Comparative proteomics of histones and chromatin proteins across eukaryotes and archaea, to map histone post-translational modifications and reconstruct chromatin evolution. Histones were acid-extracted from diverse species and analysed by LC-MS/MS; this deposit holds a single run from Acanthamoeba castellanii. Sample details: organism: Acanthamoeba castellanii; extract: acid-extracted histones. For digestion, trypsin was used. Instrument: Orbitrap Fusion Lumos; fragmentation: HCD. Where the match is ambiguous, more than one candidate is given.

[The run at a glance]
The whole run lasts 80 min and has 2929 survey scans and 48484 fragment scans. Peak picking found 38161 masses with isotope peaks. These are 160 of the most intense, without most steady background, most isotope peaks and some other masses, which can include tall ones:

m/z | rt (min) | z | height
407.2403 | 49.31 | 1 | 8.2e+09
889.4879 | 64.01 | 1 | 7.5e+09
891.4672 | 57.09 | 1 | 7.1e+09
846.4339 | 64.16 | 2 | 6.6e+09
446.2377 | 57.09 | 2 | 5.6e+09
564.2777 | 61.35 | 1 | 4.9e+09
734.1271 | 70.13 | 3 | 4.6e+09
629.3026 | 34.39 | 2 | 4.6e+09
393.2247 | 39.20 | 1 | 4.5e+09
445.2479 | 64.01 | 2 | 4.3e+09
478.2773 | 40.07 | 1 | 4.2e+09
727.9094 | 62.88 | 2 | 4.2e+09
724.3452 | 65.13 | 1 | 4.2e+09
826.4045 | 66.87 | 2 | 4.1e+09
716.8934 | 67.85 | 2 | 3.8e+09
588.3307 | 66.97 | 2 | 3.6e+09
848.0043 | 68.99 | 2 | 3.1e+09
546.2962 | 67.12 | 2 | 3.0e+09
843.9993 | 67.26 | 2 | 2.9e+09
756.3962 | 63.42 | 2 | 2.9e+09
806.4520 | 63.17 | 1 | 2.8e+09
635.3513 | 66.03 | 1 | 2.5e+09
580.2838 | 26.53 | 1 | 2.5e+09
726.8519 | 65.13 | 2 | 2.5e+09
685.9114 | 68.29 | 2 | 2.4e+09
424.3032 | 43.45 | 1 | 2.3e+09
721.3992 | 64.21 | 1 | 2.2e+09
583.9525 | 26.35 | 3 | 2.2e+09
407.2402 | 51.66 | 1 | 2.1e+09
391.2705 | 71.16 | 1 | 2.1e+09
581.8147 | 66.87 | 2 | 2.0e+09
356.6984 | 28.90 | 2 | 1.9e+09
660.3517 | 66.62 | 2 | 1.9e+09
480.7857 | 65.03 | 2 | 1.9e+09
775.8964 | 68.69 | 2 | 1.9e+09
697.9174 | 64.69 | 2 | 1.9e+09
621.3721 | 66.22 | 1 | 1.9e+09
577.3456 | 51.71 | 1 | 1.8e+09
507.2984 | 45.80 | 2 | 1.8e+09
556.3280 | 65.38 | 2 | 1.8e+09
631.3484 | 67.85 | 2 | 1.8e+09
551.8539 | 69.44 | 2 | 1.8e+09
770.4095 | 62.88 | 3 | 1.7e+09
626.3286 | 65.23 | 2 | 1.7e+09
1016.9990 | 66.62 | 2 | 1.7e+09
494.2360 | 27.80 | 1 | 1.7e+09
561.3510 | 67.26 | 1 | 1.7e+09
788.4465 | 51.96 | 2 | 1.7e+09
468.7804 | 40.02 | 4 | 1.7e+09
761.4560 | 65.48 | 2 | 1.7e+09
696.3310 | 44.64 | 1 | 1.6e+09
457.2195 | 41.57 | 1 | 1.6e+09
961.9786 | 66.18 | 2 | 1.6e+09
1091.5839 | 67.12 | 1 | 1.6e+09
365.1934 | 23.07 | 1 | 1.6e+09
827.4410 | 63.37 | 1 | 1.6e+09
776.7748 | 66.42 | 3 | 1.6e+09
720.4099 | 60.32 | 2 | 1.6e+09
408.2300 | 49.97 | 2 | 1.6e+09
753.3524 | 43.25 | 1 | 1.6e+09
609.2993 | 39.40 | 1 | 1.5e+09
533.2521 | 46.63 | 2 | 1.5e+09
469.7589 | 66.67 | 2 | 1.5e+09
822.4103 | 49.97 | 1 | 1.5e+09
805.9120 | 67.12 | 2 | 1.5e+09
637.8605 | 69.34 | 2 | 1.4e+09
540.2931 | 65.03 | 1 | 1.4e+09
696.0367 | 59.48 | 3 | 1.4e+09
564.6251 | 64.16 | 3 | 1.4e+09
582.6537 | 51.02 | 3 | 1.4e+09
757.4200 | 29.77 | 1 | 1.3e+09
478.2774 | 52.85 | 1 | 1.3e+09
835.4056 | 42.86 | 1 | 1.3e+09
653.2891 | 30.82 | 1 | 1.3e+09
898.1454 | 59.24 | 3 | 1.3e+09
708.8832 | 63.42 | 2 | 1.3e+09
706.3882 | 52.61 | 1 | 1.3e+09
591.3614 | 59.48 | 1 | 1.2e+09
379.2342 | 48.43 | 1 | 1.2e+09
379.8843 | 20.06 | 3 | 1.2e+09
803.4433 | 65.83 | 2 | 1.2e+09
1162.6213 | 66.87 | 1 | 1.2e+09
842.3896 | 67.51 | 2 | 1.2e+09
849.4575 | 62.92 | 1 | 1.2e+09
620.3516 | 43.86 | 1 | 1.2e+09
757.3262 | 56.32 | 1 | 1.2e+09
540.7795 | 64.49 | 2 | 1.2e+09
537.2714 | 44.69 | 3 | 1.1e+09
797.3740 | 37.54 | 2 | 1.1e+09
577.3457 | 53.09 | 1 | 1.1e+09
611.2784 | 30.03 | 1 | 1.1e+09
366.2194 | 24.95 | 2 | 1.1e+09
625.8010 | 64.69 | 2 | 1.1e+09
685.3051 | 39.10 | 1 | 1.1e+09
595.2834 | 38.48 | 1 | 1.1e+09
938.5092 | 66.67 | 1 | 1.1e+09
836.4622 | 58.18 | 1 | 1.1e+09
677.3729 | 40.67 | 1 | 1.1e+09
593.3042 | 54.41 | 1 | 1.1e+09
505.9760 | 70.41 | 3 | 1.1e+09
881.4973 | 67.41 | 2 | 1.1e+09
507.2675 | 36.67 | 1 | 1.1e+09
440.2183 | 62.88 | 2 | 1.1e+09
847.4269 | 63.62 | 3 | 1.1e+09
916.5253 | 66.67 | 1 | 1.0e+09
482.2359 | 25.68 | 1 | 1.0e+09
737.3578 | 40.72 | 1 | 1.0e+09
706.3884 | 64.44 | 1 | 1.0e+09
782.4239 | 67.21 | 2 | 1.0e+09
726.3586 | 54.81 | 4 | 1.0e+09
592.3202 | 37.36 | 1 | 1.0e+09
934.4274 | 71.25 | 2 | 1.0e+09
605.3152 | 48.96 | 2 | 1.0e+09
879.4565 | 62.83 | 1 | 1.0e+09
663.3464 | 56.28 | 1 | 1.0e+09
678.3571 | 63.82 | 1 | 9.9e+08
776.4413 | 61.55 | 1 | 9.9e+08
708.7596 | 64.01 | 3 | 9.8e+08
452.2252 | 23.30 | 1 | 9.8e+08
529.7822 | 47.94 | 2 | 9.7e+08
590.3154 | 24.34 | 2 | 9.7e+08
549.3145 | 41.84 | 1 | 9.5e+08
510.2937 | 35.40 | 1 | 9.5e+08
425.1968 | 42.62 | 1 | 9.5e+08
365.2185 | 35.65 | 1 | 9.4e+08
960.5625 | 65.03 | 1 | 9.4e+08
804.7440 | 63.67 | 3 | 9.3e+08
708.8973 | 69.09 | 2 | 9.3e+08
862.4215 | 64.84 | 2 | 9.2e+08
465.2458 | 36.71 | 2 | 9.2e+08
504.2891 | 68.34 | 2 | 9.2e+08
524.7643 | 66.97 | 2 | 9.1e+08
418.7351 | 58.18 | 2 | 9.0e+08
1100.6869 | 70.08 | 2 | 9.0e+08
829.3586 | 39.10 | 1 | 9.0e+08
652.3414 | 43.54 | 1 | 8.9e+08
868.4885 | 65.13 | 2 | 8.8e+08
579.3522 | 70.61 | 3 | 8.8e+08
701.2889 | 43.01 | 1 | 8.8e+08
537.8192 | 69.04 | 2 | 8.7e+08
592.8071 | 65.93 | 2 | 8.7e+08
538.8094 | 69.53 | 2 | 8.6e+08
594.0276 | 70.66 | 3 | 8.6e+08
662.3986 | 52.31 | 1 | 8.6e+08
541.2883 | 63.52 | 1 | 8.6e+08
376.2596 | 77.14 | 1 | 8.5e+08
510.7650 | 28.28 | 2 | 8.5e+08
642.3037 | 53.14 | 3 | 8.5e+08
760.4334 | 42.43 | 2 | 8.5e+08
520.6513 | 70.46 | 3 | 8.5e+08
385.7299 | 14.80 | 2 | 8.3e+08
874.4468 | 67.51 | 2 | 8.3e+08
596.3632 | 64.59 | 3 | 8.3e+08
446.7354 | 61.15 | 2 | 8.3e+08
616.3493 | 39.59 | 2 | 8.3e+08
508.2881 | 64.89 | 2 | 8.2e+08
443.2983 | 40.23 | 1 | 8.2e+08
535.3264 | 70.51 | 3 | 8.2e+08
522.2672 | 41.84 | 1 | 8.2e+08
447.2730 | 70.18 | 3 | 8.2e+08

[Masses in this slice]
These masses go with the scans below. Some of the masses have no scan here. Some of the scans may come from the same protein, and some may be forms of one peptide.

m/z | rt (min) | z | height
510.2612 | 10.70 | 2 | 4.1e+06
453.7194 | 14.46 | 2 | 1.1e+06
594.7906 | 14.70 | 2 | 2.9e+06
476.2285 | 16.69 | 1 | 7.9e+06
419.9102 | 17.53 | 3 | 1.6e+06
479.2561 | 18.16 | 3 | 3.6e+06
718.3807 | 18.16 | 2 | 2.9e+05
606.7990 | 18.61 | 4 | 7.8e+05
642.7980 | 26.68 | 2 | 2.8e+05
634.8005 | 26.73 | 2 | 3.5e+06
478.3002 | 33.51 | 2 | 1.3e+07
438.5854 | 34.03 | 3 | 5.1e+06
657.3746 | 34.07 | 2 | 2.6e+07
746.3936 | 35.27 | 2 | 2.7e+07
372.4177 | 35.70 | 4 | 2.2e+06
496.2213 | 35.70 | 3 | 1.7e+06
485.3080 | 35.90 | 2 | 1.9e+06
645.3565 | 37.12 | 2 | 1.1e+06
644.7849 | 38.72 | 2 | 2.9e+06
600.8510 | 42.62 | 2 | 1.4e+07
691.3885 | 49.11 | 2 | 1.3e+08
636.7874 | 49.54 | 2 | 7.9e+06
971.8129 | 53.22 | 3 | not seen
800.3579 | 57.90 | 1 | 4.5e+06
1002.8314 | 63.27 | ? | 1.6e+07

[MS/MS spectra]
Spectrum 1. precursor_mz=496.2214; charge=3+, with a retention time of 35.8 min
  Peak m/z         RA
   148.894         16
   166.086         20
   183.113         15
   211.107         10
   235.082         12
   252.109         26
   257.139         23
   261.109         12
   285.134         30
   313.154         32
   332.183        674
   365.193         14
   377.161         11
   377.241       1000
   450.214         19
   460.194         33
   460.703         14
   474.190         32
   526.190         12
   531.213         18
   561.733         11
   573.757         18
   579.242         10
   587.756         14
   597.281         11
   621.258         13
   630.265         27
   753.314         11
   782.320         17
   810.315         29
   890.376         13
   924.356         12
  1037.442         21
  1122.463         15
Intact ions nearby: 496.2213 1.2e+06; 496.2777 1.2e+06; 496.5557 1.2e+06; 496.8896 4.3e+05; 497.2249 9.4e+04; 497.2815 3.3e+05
Interpretation: INHSDGEHFHFF (confidence 0.90)
Source protein: Putative 4Fe-4S ferredoxin iron-sulfur binding domain protein (NVIE_023810, A0A060HU55, Nitrososphaera viennensis)
Assigned peaks: 166.086 (y(1)); 211.107 (b(2)-NH3); 313.154 (y(2)); 365.193 (b(3)); 377.161 (b(7)(2+)); 450.214 (y(3)); 460.703 (y(7)(2+)); 561.733 (y(9)(2+)); 579.242 (b(10)-NH3(2+)); 587.756 (b(10)(2+)); 597.281 (y(4)); 621.258 (y(10)-H2O(2+)); 630.265 (y(10)(2+)); 753.314 (b(7)); 890.376 (b(8)); 1037.442 (b(9)); 1122.463 (y(9))

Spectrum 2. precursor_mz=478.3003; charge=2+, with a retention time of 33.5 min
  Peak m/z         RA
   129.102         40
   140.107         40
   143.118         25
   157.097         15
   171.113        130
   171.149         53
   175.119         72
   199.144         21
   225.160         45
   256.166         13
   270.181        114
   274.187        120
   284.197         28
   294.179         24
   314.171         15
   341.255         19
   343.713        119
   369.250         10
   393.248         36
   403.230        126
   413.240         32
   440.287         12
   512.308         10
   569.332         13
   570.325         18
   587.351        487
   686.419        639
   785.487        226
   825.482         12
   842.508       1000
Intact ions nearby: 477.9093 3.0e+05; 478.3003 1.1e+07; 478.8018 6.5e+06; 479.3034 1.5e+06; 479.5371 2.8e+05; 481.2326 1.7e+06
Interpretation: IGVVK(+56.03)EVR (confidence 0.90)
Source protein: Large ribosomal subunit protein eL21 (rpl21e, A0A060HKS5, Nitrososphaera viennensis)
Assigned peaks: 129.102 (internal GV-CO); 143.118 (a(2)); 157.097 (internal GV); 171.113 (b(2)); 171.149 (internal VV-CO); 175.119 (y(1)); 199.144 (internal VV); 256.166 (internal GVV); 270.181 (b(3)); 274.187 (y(2)); 284.197 (internal VK(+56.03)); 294.179 (y(4)(2+)); 314.171 (internal K(+56.03)E); 341.255 (a(4)); 343.713 (y(5)(2+)); 369.250 (b(4)); 393.248 (y(6)(2+)); 403.230 (y(3)); 413.240 (internal VK(+56.03)E); 440.287 (internal GVVK(+56.03)); 512.308 (internal VVK(+56.03)E); 570.325 (y(4)-NH3); 587.351 (y(4)); 686.419 (y(5)); 785.487 (y(6)); 825.482 (y(7)-NH3); 842.508 (y(7))

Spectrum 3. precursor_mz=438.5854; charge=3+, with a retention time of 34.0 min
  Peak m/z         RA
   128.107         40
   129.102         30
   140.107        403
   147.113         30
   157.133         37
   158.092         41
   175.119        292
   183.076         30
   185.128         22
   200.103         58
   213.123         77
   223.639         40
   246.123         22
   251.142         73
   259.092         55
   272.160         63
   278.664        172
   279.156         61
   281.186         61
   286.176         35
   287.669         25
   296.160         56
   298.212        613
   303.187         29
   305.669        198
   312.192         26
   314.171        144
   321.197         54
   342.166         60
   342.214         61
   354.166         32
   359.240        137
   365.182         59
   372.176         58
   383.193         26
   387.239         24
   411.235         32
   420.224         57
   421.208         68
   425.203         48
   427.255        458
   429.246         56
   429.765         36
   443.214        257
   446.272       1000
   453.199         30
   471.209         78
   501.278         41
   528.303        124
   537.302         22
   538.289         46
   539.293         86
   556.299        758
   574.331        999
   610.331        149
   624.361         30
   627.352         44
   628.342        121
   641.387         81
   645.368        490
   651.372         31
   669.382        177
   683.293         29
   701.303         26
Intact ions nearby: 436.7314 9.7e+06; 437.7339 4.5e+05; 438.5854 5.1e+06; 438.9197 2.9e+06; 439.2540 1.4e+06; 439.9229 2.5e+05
Interpretation: IK(+56.03)EEIAQSK(+56.03)R (confidence 0.90)
Source protein: Uncharacterized protein (NVIE_022930, A0A060HM55, Nitrososphaera viennensis)
Assigned peaks: 157.133 (internal IA-CO); 158.092 (y(1)-NH3); 175.119 (y(1)); 185.128 (internal IA); 200.103 (internal AQ); 223.639 (y(3)(2+)); 259.092 (internal EE); 272.160 (internal SK(+56.03)); 278.664 (y(4)-H2O(2+)); 279.156 (y(4)-NH3(2+)); 281.186 (b(2)-NH3); 286.176 (internal K(+56.03)E-CO); 287.669 (y(4)(2+)); 296.160 (internal K(+56.03)E-H2O); 298.212 (b(2)); 314.171 (internal K(+56.03)E); 342.214 (y(2)-NH3); 354.166 (internal EEI-H2O); 359.240 (y(2)); 372.176 (internal EEI); 425.203 (internal K(+56.03)EE-H2O); 427.255 (b(3)); 429.246 (y(3)-NH3); 443.214 (internal K(+56.03)EE); 446.272 (y(3)); 528.303 (a(4)); 538.289 (b(4)-H2O); 556.299 (b(4)); 574.331 (y(4)); 627.352 (y(5)-H2O); 628.342 (y(5)-NH3); 641.387 (a(5)); 645.368 (y(5)); 651.372 (b(5)-H2O); 669.382 (b(5))

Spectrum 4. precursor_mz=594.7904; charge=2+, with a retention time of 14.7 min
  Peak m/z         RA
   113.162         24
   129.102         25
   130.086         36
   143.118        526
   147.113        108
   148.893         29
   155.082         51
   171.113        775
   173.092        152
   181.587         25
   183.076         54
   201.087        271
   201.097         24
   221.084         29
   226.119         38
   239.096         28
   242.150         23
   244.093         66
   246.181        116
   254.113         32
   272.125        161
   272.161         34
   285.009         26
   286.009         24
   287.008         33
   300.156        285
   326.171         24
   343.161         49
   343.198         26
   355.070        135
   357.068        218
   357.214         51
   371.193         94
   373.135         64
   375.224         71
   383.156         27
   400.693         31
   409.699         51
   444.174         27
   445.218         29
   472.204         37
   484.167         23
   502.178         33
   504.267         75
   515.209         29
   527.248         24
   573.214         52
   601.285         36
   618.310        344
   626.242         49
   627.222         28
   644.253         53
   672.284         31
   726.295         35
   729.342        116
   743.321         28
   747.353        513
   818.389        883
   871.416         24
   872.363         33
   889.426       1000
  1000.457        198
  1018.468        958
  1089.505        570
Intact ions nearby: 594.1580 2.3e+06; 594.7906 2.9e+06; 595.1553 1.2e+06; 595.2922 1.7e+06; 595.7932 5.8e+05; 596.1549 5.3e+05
Interpretation: VAEAAENEEVK (confidence 0.99)
Source protein: Putative 4Fe-4S ferredoxin iron-sulfur binding domain protein (NVIE_023810, A0A060HU55, Nitrososphaera viennensis)
Assigned peaks: 129.102 (y(1)-H2O); 130.086 (y(1)-NH3); 143.118 (a(2)); 147.113 (y(1)); 171.113 (b(2)); 173.092 (internal AE-CO); 183.076 (internal AE-H2O); 201.087 (internal AE); 244.093 (internal EN); 246.181 (y(2)); 254.113 (internal AEA-H2O); 272.125 (internal AEA); 272.161 (a(3)); 300.156 (b(3)); 343.161 (internal AEAA); 343.198 (a(4)); 357.214 (y(3)-H2O); 371.193 (b(4)); 373.135 (internal ENE); 375.224 (y(3)); 400.693 (y(7)-H2O(2+)); 409.699 (y(7)(2+)); 444.174 (internal AENE); 445.218 (y(8)(2+)); 472.204 (internal NEEV); 502.178 (internal ENEE); 504.267 (y(4)); 601.285 (y(5)-NH3); 618.310 (y(5)); 729.342 (y(6)-H2O); 747.353 (y(6)); 818.389 (y(7)); 871.416 (y(8)-H2O); 889.426 (y(8)); 1000.457 (y(9)-H2O); 1018.468 (y(9)); 1089.505 (y(10))

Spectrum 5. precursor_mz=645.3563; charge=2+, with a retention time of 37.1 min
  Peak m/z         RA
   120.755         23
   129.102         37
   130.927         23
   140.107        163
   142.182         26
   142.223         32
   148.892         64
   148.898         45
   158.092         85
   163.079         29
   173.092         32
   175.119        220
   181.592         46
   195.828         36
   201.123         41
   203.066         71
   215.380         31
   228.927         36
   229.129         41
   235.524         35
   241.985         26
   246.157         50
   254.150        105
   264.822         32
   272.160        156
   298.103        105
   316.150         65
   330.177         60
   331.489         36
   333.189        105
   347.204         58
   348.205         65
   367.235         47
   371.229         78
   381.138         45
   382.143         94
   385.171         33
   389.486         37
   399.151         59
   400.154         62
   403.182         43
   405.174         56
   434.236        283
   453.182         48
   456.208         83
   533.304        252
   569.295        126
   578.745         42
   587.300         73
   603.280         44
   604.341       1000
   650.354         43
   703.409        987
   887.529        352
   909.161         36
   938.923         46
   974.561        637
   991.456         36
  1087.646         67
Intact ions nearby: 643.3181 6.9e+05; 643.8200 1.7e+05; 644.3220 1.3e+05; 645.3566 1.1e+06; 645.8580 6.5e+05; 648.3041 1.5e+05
Interpretation: SDISK(+56.03)VAVTSAR (confidence 0.90)
Source protein: Small ribosomal subunit protein uS2 (rps2p, A0A060HFP8, Nitrososphaera viennensis)
Assigned peaks: 158.092 (y(1)-NH3); 175.119 (y(1)); 201.123 (internal IS); 203.066 (b(2)); 229.129 (y(2)-NH3); 246.157 (y(2)); 254.150 (internal SK(+56.03)-H2O); 272.160 (internal SK(+56.03)); 316.150 (b(3)); 333.189 (y(3)); 371.229 (internal SK(+56.03)V); 385.171 (b(4)-H2O); 403.182 (b(4)); 434.236 (y(4)); 533.304 (y(5)); 569.295 (b(5)-H2O); 587.300 (b(5)); 604.341 (y(6)); 703.409 (y(7)); 887.529 (y(8)); 974.561 (y(9)); 1087.646 (y(10))

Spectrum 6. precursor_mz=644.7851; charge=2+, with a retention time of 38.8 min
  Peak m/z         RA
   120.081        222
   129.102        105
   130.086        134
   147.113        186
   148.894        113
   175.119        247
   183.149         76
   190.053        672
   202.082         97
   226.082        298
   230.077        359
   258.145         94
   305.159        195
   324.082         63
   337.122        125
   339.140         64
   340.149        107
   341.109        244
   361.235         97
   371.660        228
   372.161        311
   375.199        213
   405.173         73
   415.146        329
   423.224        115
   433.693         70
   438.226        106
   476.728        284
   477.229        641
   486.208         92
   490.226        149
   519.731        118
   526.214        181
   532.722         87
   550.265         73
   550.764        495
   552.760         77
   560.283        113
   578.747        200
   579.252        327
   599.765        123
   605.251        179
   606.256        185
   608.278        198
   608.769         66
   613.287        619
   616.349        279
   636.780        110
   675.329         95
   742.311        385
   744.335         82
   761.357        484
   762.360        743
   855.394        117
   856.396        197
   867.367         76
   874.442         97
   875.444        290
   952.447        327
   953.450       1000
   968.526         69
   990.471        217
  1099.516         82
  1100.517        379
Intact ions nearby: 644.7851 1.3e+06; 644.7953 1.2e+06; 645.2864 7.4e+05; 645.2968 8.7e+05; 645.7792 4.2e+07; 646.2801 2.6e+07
Interpretation: (+42.01)-M(+15.99)FPIHDDAER (confidence 0.99)
Source protein: Putative rhomboid family protein (NVIE_029200, A0A060HNY9, Nitrososphaera viennensis)
Assigned peaks: 120.081 (immonium F); 175.119 (y(1)); 190.053 (b(1)); 337.122 (b(2)); 371.660 (y(6)(2+)); 375.199 (y(3)); 476.728 (y(8)(2+)); 490.226 (y(4)); 550.265 (y(9)(2+)); 605.251 (y(5)); 742.311 (y(6)); 855.394 (y(7)); 952.447 (y(8)); 1099.516 (y(9))

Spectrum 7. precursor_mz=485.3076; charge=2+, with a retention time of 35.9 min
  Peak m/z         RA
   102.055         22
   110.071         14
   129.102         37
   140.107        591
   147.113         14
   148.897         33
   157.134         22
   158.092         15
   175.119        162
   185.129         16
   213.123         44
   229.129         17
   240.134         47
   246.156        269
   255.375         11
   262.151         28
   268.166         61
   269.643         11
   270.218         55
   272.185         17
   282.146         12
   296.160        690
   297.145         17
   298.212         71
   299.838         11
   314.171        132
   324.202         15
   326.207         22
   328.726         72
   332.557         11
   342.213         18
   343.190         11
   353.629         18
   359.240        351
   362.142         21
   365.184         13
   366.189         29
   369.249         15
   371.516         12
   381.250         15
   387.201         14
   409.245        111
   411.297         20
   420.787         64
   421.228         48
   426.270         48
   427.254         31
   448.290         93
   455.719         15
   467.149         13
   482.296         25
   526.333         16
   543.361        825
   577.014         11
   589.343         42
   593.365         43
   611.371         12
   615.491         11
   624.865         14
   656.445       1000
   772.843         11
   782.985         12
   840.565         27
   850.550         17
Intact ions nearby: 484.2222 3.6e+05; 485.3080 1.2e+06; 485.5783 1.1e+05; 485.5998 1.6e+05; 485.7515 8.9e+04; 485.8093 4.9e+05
Interpretation: EK(+56.03)IK(+56.03)LAR (confidence 0.90)
Source protein: Small ribosomal subunit protein uS19 (rps19p, A0A060HH67, Nitrososphaera viennensis)
Assigned peaks: 102.055 (a(1)); 157.134 (internal LA-CO); 158.092 (y(1)-NH3); 175.119 (y(1)); 185.129 (internal LA); 229.129 (y(2)-NH3); 246.156 (y(2)); 270.218 (internal K(+56.03)I-CO); 272.185 (y(4)(2+)); 296.160 (b(2)-H2O); 297.145 (b(2)-NH3); 298.212 (internal K(+56.03)I); 314.171 (b(2)); 328.726 (y(5)(2+)); 342.213 (y(3)-NH3); 359.240 (y(3)); 369.249 (internal K(+56.03)LA); 409.245 (b(3)-H2O); 411.297 (internal IK(+56.03)L); 420.787 (y(6)(2+)); 427.254 (b(3)); 526.333 (y(4)-NH3); 543.361 (y(4)); 593.365 (b(4)-H2O); 611.371 (b(4)); 656.445 (y(5)); 840.565 (y(6))

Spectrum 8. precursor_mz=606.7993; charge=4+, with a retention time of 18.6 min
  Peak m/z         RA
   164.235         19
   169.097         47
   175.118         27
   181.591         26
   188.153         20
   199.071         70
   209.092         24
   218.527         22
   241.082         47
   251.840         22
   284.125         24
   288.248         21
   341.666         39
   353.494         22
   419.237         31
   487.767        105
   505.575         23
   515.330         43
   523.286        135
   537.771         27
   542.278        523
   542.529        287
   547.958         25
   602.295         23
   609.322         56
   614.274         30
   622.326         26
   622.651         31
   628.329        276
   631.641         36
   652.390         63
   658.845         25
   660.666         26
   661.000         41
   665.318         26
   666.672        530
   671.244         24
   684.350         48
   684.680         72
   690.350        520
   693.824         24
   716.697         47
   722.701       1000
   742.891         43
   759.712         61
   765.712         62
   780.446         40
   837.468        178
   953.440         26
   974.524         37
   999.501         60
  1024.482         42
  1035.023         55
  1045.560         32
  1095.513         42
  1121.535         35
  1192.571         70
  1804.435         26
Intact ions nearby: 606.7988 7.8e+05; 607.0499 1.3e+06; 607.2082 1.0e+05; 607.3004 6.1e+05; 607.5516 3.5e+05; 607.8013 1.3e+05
Interpretation: (+42.01)-SEPADGGQRPAAAEAHGQHQLVR (confidence 0.99)
Source protein: Putative amino acid transporter (NVIE_026360, A0A060HP80, Nitrososphaera viennensis)
Assigned peaks: 169.097 (internal PA); 175.118 (y(1)); 241.082 (b(2)-H2O); 284.125 (internal PAD); 419.237 (y(7)(2+)); 487.767 (y(8)(2+)); 515.330 (y(4)); 523.286 (y(9)(2+)); 542.278 (y(21)(4+)); 542.529 (y(21)(4+)+i); 602.295 (prec-H2O(4+)); 609.322 (y(17)(3+)); 628.329 (y(18)(3+)); 652.390 (y(5)); 658.845 (y(12)(2+)); 666.672 (y(19)(3+)); 690.350 (y(20)(3+)); 722.701 (y(21)(3+)); 742.891 (y(14)(2+)); 765.712 (y(22)(3+)); 780.446 (y(6)); 837.468 (y(7)); 974.524 (y(8)); 999.501 (y(19)(2+)); 1035.023 (y(20)(2+)); 1045.560 (y(9))

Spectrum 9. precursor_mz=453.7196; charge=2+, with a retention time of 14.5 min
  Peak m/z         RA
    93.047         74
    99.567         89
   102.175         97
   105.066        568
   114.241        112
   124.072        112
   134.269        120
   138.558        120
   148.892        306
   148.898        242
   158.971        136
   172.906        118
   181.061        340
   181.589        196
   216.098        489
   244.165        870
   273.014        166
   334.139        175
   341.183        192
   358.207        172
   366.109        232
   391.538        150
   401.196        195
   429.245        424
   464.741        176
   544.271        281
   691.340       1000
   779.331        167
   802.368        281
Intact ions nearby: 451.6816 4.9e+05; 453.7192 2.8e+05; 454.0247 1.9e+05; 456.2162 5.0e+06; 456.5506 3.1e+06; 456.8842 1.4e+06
Interpretation: SQFDANPK (confidence 0.95)
Source protein: YHS domain-containing protein (NVIE_012920, A0A060HQT5, Nitrososphaera viennensis)
Assigned peaks: 216.098 (b(2)); 244.165 (y(2)); 334.139 (internal FDA); 341.183 (y(3)-NH3); 358.207 (y(3)); 401.196 (y(7)-H2O(2+)); 429.245 (y(4)); 544.271 (y(5)); 691.340 (y(6)); 802.368 (y(7)-NH3)

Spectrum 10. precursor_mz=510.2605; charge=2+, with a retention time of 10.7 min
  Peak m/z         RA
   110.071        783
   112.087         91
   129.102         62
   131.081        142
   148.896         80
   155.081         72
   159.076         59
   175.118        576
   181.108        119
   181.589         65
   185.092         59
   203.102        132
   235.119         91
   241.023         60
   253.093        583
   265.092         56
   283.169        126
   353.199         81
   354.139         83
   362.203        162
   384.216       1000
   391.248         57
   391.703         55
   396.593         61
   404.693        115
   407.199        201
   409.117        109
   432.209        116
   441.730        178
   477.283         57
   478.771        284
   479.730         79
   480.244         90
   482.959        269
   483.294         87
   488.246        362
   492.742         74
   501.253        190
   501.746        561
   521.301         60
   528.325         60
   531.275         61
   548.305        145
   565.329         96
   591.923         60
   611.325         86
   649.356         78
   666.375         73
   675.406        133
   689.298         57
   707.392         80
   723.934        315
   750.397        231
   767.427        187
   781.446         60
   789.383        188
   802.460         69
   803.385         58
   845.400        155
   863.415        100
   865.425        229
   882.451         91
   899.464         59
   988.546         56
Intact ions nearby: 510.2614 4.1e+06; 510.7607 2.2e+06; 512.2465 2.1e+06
Interpretation: HDTTPHRR (confidence 0.99)
Source protein: Large ribosomal subunit protein eL21 (rpl21e, A0A060HKS5, Nitrososphaera viennensis)
Assigned peaks: 110.071 (immonium H); 112.087 (immonium R-NH3); 175.118 (y(1)); 185.092 (internal TT-H2O); 203.102 (internal TT); 235.119 (internal PH); 253.093 (b(2)); 283.169 (y(4)(2+)); 354.139 (b(3)); 384.216 (y(6)(2+)); 441.730 (y(7)(2+)); 501.253 (prec-H2O(2+)); 501.746 (prec-NH3(2+)); 548.305 (y(4)-NH3); 565.329 (y(4)); 649.356 (y(5)-NH3); 666.375 (y(5)); 689.298 (b(6)); 750.397 (y(6)-NH3); 767.427 (y(6)); 845.400 (b(7)); 865.425 (y(7)-NH3); 882.451 (y(7))

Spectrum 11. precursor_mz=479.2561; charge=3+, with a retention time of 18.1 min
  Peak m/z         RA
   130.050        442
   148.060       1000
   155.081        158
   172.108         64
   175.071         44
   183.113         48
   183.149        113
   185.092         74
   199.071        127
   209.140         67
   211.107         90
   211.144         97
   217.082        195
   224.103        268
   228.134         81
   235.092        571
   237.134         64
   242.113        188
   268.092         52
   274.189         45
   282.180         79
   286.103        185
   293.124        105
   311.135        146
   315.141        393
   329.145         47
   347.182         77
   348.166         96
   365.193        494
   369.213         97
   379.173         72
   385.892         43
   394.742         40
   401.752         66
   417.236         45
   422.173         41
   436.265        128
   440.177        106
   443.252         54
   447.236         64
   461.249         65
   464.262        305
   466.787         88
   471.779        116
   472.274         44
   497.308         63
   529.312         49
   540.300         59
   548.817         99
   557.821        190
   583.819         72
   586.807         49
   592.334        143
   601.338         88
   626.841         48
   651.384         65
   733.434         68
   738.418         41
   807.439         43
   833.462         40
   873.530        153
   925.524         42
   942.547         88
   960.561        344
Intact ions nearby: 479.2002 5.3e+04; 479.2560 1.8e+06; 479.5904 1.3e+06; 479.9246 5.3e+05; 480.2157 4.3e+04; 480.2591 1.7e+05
Interpretation: LNHVKPLASPGSSE (confidence 0.99)
Source protein: Large ribosomal subunit protein eL21 (rpl21e, A0A060HKS5, Nitrososphaera viennensis)
Assigned peaks: 130.050 (y(1)-H2O); 148.060 (y(1)); 155.081 (internal PG); 175.071 (internal SS); 183.149 (internal PL-CO); 185.092 (internal SP); 209.140 (internal HV-CO); 211.107 (b(2)-NH3); 211.144 (internal PL); 217.082 (y(2)-H2O); 224.103 (internal SPG-H2O); 228.134 (b(2)); 235.092 (y(2)); 237.134 (internal HV); 242.113 (internal SPG); 282.180 (internal PLA); 329.145 (internal SPGS); 347.182 (b(3)-H2O); 348.166 (b(3)-NH3); 365.193 (b(3)); 369.213 (internal PLAS); 401.752 (b(7)(2+)); 436.265 (a(4)); 447.236 (b(4)-NH3); 464.262 (b(4)); 471.779 (b(9)-H2O(2+)); 472.274 (b(9)-NH3(2+)); 529.312 (b(10)(2+)); 548.817 (b(11)-H2O(2+)); 557.821 (b(11)(2+)); 592.334 (b(12)-H2O(2+)); 601.338 (b(12)(2+)); 873.530 (b(8)); 942.547 (b(9)-H2O); 960.561 (b(9))

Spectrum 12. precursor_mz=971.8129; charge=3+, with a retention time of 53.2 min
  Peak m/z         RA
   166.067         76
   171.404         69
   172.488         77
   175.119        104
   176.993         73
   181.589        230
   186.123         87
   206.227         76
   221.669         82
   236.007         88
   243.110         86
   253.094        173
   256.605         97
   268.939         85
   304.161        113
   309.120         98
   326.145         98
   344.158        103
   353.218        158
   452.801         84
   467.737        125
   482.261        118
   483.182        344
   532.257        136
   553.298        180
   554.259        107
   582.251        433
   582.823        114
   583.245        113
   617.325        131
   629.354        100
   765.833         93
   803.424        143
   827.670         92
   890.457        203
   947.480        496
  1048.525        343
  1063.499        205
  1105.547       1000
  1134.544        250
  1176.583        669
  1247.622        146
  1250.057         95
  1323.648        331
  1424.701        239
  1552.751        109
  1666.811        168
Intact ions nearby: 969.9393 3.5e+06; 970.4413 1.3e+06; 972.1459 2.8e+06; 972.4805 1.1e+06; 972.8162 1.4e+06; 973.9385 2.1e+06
Interpretation: TEHDVPAK(+56.03)EAINQTFAGTGSSVK(+56.03)EER (confidence 0.90)
Source protein: Putative 4Fe-4S ferredoxin iron-sulfur binding domain protein (NVIE_023810, A0A060HU55, Nitrososphaera viennensis)
Assigned peaks: 175.119 (y(1)); 243.110 (internal NQ); 253.094 (internal HD); 304.161 (y(2)); 326.145 (internal NQT-H2O); 344.158 (internal NQT); 353.218 (internal PAK(+56.03)); 467.737 (b(8)(2+)); 482.261 (internal PAK(+56.03)E); 483.182 (b(4)); 532.257 (b(9)(2+)); 553.298 (internal PAK(+56.03)EA); 554.259 (a(5)); 582.251 (b(5)); 617.325 (y(4)); 803.424 (y(6)); 890.457 (y(7)); 947.480 (y(8)); 1048.525 (y(9)); 1063.499 (b(9)); 1105.547 (y(10)); 1134.544 (b(10)); 1176.583 (y(11)); 1247.622 (b(11)); 1323.648 (y(12)); 1424.701 (y(13)); 1552.751 (y(14)); 1666.811 (y(15))

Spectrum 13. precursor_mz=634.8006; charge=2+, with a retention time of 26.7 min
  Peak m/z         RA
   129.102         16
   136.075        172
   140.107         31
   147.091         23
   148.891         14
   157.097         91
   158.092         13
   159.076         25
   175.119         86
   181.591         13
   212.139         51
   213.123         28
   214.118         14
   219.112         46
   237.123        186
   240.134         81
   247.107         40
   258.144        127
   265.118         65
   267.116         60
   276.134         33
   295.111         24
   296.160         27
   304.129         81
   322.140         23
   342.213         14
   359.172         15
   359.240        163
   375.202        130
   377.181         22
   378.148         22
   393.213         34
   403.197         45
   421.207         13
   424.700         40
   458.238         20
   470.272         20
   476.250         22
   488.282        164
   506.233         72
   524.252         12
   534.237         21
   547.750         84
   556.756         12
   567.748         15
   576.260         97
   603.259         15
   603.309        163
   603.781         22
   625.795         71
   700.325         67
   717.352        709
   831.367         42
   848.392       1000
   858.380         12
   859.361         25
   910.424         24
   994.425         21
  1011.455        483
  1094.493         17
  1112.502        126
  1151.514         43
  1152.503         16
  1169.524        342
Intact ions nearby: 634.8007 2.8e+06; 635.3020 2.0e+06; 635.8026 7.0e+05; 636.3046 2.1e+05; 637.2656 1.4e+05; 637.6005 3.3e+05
Interpretation: VGTYMNDEK(+56.03)R (confidence 0.90)
Source protein: Small ribosomal subunit protein uS19 (rps19p, A0A060HH67, Nitrososphaera viennensis)
Assigned peaks: 129.102 (a(2)); 136.075 (immonium Y); 157.097 (b(2)); 158.092 (y(1)-NH3); 159.076 (internal GT); 175.119 (y(1)); 237.123 (internal TY-CO); 240.134 (b(3)-H2O); 247.107 (internal TY-H2O); 258.144 (b(3)); 265.118 (internal TY); 267.116 (internal YM-CO); 295.111 (internal YM); 304.129 (internal GTY-H2O); 322.140 (internal GTY); 342.213 (y(2)-NH3); 359.240 (y(2)); 393.213 (a(4)); 403.197 (b(4)-H2O); 421.207 (b(4)); 424.700 (y(6)(2+)); 470.272 (y(3)-H2O); 488.282 (y(3)); 506.233 (y(7)(2+)); 534.237 (b(5)-H2O); 556.756 (y(8)(2+)); 576.260 (y(9)-H2O(2+)); 603.309 (y(4)); 625.795 (prec-H2O(2+)); 700.325 (y(5)-NH3); 717.352 (y(5)); 831.367 (y(6)-NH3); 848.392 (y(6)); 994.425 (y(7)-NH3); 1011.455 (y(7)); 1112.502 (y(8)); 1151.514 (y(9)-H2O); 1152.503 (y(9)-NH3); 1169.524 (y(9))

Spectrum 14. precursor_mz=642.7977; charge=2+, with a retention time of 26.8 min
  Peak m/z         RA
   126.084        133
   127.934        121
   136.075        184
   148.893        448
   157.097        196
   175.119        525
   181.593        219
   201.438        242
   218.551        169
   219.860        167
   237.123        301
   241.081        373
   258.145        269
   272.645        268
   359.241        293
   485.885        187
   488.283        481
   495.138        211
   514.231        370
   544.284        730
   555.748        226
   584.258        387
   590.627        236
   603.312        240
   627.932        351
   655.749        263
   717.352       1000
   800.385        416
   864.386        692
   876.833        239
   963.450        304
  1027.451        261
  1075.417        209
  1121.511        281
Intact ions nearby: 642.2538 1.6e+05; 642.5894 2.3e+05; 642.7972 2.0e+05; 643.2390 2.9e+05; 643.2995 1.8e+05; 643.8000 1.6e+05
Relative to scan 13, this peptide measures about 15.99 Da heavier. Recurring here: scan 13's b(2), b(3), y(1), y(2), y(3), y(4) and y(5). Shifted by that mass, divided by the ion's charge: scan 13's y(6) to 864.386, y(7) to 1027.451, y(7)(2+) to 514.231.
Interpretation: VGTYM(+15.99)NDEK(+56.03)R (confidence 0.90)
Source protein: Small ribosomal subunit protein uS19 (rps19p, A0A060HH67, Nitrososphaera viennensis)
Assigned peaks: 136.075 (immonium Y); 157.097 (b(2)); 175.119 (y(1)); 258.145 (b(3)); 359.241 (y(2)); 488.283 (y(3)); 514.231 (y(7)(2+)); 555.748 (b(9)(2+)); 584.258 (y(9)-H2O(2+)); 603.312 (y(4)); 717.352 (y(5)); 800.385 (y(6)-CH4SO); 864.386 (y(6)); 963.450 (y(7)-CH4SO); 1027.451 (y(7))

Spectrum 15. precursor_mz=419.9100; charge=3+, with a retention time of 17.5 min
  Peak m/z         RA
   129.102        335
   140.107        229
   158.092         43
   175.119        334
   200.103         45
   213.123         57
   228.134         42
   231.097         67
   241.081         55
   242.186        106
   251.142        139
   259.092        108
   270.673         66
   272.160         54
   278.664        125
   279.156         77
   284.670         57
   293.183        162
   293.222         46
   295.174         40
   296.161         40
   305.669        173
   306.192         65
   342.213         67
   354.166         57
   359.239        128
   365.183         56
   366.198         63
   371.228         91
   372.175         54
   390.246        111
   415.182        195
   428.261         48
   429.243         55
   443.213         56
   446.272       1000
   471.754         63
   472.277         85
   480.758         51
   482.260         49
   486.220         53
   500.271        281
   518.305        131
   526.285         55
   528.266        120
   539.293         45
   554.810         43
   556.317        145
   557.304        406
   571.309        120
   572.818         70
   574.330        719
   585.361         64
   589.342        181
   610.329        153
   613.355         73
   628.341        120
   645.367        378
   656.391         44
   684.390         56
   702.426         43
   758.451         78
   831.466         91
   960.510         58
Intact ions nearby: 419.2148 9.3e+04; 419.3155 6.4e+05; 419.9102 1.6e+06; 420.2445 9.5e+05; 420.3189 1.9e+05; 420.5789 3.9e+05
Against scan 3, this peptide measures about 56.03 Da lighter. The peaks in common include that scan's y(1), y(2), y(3), y(4) and y(5). Moved by the same mass: scan 3's b(2) to 242.186, b(3) to 371.228, b(4) to 500.271, b(5) to 613.355.
Interpretation: IKEEIAQSK(+56.03)R (confidence 0.90)
Source protein: Uncharacterized protein (NVIE_022930, A0A060HM55, Nitrososphaera viennensis)
Assigned peaks: 158.092 (y(1)-NH3); 175.119 (y(1)); 200.103 (internal AQ); 231.097 (internal EE-CO); 241.081 (internal EE-H2O); 242.186 (b(2)); 259.092 (internal EE); 272.160 (internal SK(+56.03)); 278.664 (y(4)-H2O(2+)); 279.156 (y(4)-NH3(2+)); 342.213 (y(2)-NH3); 354.166 (internal EEI-H2O); 359.239 (y(2)); 371.228 (b(3)); 372.175 (internal EEI); 428.261 (y(3)-H2O); 429.243 (y(3)-NH3); 443.213 (internal EEIA); 446.272 (y(3)); 472.277 (a(4)); 482.260 (b(4)-H2O); 500.271 (b(4)); 556.317 (y(4)-H2O); 557.304 (y(4)-NH3); 572.818 (y(9)(2+)); 574.330 (y(4)); 585.361 (a(5)); 613.355 (b(5)); 628.341 (y(5)-NH3); 645.367 (y(5)); 684.390 (b(6)); 758.451 (y(6))

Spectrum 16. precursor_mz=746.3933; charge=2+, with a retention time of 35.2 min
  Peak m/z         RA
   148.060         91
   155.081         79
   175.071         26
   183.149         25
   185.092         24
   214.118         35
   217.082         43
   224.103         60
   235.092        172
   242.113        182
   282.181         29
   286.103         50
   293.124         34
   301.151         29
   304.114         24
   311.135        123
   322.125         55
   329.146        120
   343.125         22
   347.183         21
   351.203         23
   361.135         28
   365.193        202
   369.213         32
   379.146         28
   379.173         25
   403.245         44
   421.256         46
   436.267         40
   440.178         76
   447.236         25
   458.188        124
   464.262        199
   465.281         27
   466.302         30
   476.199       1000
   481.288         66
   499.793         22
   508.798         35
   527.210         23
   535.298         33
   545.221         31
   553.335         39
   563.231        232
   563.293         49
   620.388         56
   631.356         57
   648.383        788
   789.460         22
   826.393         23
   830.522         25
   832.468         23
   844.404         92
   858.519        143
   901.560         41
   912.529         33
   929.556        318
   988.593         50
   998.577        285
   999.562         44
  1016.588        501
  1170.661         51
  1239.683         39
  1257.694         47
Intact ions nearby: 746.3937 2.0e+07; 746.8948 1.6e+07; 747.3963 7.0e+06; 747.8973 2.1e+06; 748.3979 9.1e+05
Compared with scan 11, the neutral mass is about 56.03 Da heavier. Shared peaks include that scan's b(3), b(4), y(1) and y(2). Moved by the same mass: scan 11's b(8) to 929.556, b(9) to 1016.588.
Interpretation: LNHVK(+56.03)PLASPGSSE (confidence 0.90)
Source protein: Large ribosomal subunit protein eL21 (rpl21e, A0A060HKS5, Nitrososphaera viennensis)
Assigned peaks: 148.060 (y(1)); 155.081 (internal PG); 175.071 (internal SS); 185.092 (internal SP); 217.082 (y(2)-H2O); 224.103 (internal SPG-H2O); 235.092 (y(2)); 242.113 (internal SPG); 282.181 (internal K(+56.03)P); 304.114 (y(3)-H2O); 322.125 (y(3)); 329.146 (internal SPGS); 347.183 (b(3)-H2O); 361.135 (y(4)-H2O); 365.193 (b(3)); 369.213 (internal PLAS); 379.146 (y(4)); 421.256 (internal HVK(+56.03)); 436.267 (a(4)); 447.236 (b(4)-NH3); 458.188 (y(5)-H2O); 464.262 (b(4)); 465.281 (b(8)(2+)); 466.302 (internal K(+56.03)PLA); 476.199 (y(5)); 499.793 (b(9)-H2O(2+)); 508.798 (b(9)(2+)); 535.298 (internal NHVK(+56.03)); 545.221 (y(6)-H2O); 563.231 (y(6)); 620.388 (a(5)); 631.356 (b(5)-NH3); 648.383 (b(5)); 826.393 (y(9)-H2O); 830.522 (a(7)); 844.404 (y(9)); 858.519 (b(7)); 901.560 (a(8)); 912.529 (b(8)-NH3); 929.556 (b(8)); 988.593 (a(9)); 998.577 (b(9)-H2O); 999.562 (b(9)-NH3); 1016.588 (b(9)); 1170.661 (b(11)); 1239.683 (b(12)-H2O); 1257.694 (b(12))

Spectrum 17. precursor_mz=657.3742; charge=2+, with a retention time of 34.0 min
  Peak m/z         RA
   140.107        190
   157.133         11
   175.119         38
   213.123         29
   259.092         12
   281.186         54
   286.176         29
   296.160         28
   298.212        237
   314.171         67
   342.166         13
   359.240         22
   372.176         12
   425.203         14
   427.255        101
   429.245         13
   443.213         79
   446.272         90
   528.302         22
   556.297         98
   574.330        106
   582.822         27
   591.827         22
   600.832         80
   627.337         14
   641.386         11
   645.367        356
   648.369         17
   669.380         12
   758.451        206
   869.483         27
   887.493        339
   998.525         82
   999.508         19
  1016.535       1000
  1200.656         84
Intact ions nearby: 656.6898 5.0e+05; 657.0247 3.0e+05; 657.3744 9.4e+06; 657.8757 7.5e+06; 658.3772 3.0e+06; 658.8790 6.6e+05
The same neutral mass as scan 3, in a different charge state and at about the same time. Recurring here: scan 3's b(3), b(4), b(5), y(1), y(2), y(3), y(4) and y(5).
Interpretation: IK(+56.03)EEIAQSK(+56.03)R (confidence 0.90)
Source protein: Uncharacterized protein (NVIE_022930, A0A060HM55, Nitrososphaera viennensis)
Assigned peaks: 175.119 (y(1)); 259.092 (internal EE); 281.186 (b(2)-NH3); 286.176 (internal K(+56.03)E-CO); 296.160 (internal K(+56.03)E-H2O); 298.212 (b(2)); 314.171 (internal K(+56.03)E); 359.240 (y(2)); 372.176 (internal EEI); 425.203 (internal K(+56.03)EE-H2O); 427.255 (b(3)); 429.245 (y(3)-NH3); 443.213 (internal K(+56.03)EE); 446.272 (y(3)); 528.302 (a(4)); 556.297 (b(4)); 574.330 (y(4)); 591.827 (y(9)-H2O(2+)); 600.832 (y(9)(2+)); 641.386 (a(5)); 645.367 (y(5)); 648.369 (prec-H2O(2+)); 669.380 (b(5)); 758.451 (y(6)); 869.483 (y(7)-H2O); 887.493 (y(7)); 998.525 (y(8)-H2O); 999.508 (y(8)-NH3); 1016.535 (y(8)); 1200.656 (y(9))

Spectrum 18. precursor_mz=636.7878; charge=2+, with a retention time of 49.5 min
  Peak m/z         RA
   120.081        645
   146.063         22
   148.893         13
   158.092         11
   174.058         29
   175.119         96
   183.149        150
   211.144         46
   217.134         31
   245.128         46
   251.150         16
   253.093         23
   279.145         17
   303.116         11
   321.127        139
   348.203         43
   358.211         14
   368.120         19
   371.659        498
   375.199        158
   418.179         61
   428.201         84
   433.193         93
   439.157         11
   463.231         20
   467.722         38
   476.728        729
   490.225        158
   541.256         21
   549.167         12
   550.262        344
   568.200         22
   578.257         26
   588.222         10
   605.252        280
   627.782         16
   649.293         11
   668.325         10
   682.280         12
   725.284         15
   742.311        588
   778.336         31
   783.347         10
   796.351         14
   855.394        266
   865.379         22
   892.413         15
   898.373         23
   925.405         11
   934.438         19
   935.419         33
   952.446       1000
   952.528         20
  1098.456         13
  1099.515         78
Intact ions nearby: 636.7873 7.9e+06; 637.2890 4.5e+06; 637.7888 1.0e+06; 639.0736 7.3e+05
Against scan 6, the neutral mass is about 15.99 Da lighter. The peaks in common include scan 6's y(5), y(6), y(6)(2+), y(7), y(8), y(8)(2+), y(9) and y(9)(2+). Shifted by that mass: scan 6's b(1) to 174.058, b(2) to 321.127.
Interpretation: (+42.01)-MFPIHDDAER (confidence 0.99)
Source protein: Putative rhomboid family protein (NVIE_029200, A0A060HNY9, Nitrososphaera viennensis)
Assigned peaks: 120.081 (immonium F); 146.063 (a(1)); 158.092 (y(1)-NH3); 174.058 (b(1)); 175.119 (y(1)); 183.149 (internal PI-CO); 211.144 (internal PI); 217.134 (internal FP-CO); 245.128 (internal FP); 251.150 (internal IH); 253.093 (internal HD); 303.116 (b(2)-H2O); 321.127 (b(2)); 348.203 (internal PIH); 358.211 (internal FPI); 368.120 (internal HDD); 371.659 (y(6)(2+)); 375.199 (y(3)); 418.179 (b(3)); 428.201 (y(7)(2+)); 439.157 (internal HDDA); 463.231 (internal PIHD); 467.722 (y(8)-H2O(2+)); 476.728 (y(8)(2+)); 490.225 (y(4)); 541.256 (y(9)-H2O(2+)); 550.262 (y(9)(2+)); 578.257 (internal PIHDD); 588.222 (y(5)-NH3); 605.252 (y(5)); 627.782 (prec-H2O(2+)); 649.293 (internal PIHDDA); 668.325 (b(5)); 725.284 (y(6)-NH3); 742.311 (y(6)); 783.347 (b(6)); 855.394 (y(7)); 898.373 (b(7)); 934.438 (y(8)-H2O); 935.419 (y(8)-NH3); 952.446 (y(8)); 1098.456 (b(9)); 1099.515 (y(9))

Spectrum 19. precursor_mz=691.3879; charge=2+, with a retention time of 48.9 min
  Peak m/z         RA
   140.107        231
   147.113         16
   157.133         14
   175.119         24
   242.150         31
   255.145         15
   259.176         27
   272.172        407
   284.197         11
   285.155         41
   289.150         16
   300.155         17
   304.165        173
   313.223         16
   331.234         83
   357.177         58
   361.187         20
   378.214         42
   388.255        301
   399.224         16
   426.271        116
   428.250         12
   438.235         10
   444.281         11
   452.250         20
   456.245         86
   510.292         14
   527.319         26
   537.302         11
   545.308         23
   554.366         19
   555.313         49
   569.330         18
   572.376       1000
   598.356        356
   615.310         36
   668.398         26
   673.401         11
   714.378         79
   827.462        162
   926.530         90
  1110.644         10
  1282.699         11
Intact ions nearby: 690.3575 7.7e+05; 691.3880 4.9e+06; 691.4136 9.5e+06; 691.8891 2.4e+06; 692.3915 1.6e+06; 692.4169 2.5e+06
Interpretation: VGDK(+56.03)VIVEVDPR (confidence 0.90)
Source protein: Large ribosomal subunit protein eL21 (rpl21e, A0A060HKS5, Nitrososphaera viennensis)
Assigned peaks: 175.119 (y(1)); 255.145 (y(2)-NH3); 272.172 (y(2)); 357.177 (internal GDK(+56.03)); 399.224 (internal DK(+56.03)V); 428.250 (a(4)); 438.235 (b(4)-H2O); 456.245 (b(4)); 527.319 (a(5)); 537.302 (b(5)-H2O); 555.313 (b(5)); 615.310 (y(5)); 668.398 (b(6)); 714.378 (y(6)); 827.462 (y(7)); 926.530 (y(8)); 1110.644 (y(9)); 1282.699 (y(11))

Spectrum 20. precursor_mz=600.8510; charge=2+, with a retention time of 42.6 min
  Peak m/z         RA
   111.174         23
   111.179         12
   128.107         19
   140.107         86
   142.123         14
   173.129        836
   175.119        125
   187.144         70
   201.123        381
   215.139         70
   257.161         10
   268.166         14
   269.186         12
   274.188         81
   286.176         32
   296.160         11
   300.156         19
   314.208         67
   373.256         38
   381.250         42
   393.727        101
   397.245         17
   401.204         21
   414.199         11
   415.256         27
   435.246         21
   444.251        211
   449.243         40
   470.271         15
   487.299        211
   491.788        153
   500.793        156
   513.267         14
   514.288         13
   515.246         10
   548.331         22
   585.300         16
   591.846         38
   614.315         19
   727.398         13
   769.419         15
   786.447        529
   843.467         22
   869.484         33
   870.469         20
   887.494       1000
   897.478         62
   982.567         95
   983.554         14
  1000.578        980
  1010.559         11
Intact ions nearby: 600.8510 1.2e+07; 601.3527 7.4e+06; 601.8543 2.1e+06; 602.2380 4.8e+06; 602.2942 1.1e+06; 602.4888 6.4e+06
Interpretation: SILTK(+56.03)DNVVR (confidence 0.90)
Source protein: Large ribosomal subunit protein eL21 (rpl21e, A0A060HKS5, Nitrososphaera viennensis)
Assigned peaks: 173.129 (a(2)); 175.119 (y(1)); 187.144 (internal LT-CO); 201.123 (b(2)); 215.139 (internal LT); 257.161 (y(2)-NH3); 268.166 (internal TK(+56.03)-H2O); 274.188 (y(2)); 286.176 (internal TK(+56.03)); 300.156 (internal K(+56.03)D); 314.208 (b(3)); 373.256 (y(3)); 393.727 (y(6)(2+)); 397.245 (b(4)-H2O); 401.204 (internal TK(+56.03)D); 414.199 (internal K(+56.03)DN); 415.256 (b(4)); 435.246 (y(7)-H2O(2+)); 444.251 (y(7)(2+)); 470.271 (y(4)-NH3); 487.299 (y(4)); 491.788 (y(8)-H2O(2+)); 500.793 (y(8)(2+)); 513.267 (internal K(+56.03)DNV); 514.288 (internal LTK(+56.03)D); 515.246 (internal TK(+56.03)DN); 548.331 (y(9)-H2O(2+)); 585.300 (y(5)-NH3); 591.846 (prec-H2O(2+)); 769.419 (y(6)-NH3); 786.447 (y(6)); 869.484 (y(7)-H2O); 870.469 (y(7)-NH3); 887.494 (y(7)); 982.567 (y(8)-H2O); 983.554 (y(8)-NH3); 1000.578 (y(8))

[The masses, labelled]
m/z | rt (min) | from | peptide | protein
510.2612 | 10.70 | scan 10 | HDTTPHRR | rpl21e
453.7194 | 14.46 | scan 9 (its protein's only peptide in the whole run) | SQFDANPK | YHS domain-containing protein (A0A060HQT5) (rests on one peptide)
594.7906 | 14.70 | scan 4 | VAEAAENEEVK | Putative 4Fe-4S ferredoxin iron-sulfur binding domain protein (A0A060HU55)
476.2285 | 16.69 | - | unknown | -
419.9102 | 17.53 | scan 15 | IKEEIAQSK(+56.03)R | Uncharacterized protein (A0A060HM55)
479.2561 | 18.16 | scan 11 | LNHVKPLASPGSSE | rpl21e
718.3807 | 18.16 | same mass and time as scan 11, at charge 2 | LNHVKPLASPGSSE | rpl21e
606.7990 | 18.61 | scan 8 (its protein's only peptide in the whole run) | (+42.01)-SEPADGGQRPAAAEAHGQHQLVR | Putative amino acid transporter (A0A060HP80) (rests on one peptide)
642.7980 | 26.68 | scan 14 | VGTYM(+15.99)NDEK(+56.03)R | rps19p
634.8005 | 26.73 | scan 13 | VGTYMNDEK(+56.03)R | rps19p
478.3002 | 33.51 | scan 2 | IGVVK(+56.03)EVR | rpl21e
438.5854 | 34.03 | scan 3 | IK(+56.03)EEIAQSK(+56.03)R | Uncharacterized protein (A0A060HM55)
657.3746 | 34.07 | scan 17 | IK(+56.03)EEIAQSK(+56.03)R | Uncharacterized protein (A0A060HM55)
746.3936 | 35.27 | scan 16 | LNHVK(+56.03)PLASPGSSE | rpl21e
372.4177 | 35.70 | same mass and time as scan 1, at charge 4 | INHSDGEHFHFF | Putative 4Fe-4S ferredoxin iron-sulfur binding domain protein (A0A060HU55)
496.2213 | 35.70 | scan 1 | INHSDGEHFHFF | Putative 4Fe-4S ferredoxin iron-sulfur binding domain protein (A0A060HU55)
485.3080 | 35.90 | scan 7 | EK(+56.03)IK(+56.03)LAR | rps19p
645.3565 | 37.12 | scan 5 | SDISK(+56.03)VAVTSAR | rps2p
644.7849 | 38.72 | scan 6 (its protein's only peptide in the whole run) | (+42.01)-M(+15.99)FPIHDDAER | Putative rhomboid family protein (A0A060HNY9) (rests on one peptide)
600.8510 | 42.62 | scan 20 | SILTK(+56.03)DNVVR | rpl21e
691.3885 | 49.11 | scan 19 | VGDK(+56.03)VIVEVDPR | rpl21e
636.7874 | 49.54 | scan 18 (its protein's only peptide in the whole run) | (+42.01)-MFPIHDDAER | Putative rhomboid family protein (A0A060HNY9) (rests on one peptide)
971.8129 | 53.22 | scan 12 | TEHDVPAK(+56.03)EAINQTFAGTGSSVK(+56.03)EER | Putative 4Fe-4S ferredoxin iron-sulfur binding domain protein (A0A060HU55)
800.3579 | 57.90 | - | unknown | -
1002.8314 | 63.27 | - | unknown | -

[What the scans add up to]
- Scans 1, 4 and 12: 3 peptides of Putative 4Fe-4S ferredoxin iron-sulfur binding domain protein (NVIE_023810, A0A060HU55, Nitrososphaera viennensis). These scans cover residues 17-28, 34-44 and 91-116 of its 178 residues.
- Scans 2, 10, 11, 16, 19 and 20: 5 peptides of Large ribosomal subunit protein eL21 (rpl21e, A0A060HKS5, Nitrososphaera viennensis). These scans cover residues 13-22, 33-44, 46-53, 58-65 and 86-99 of its 99 residues.
- Scans 7, 13 and 14: 2 peptides of Small ribosomal subunit protein uS19 (rps19p, A0A060HH67, Nitrososphaera viennensis). These scans cover residues 39-48 and 52-58 of its 135 residues.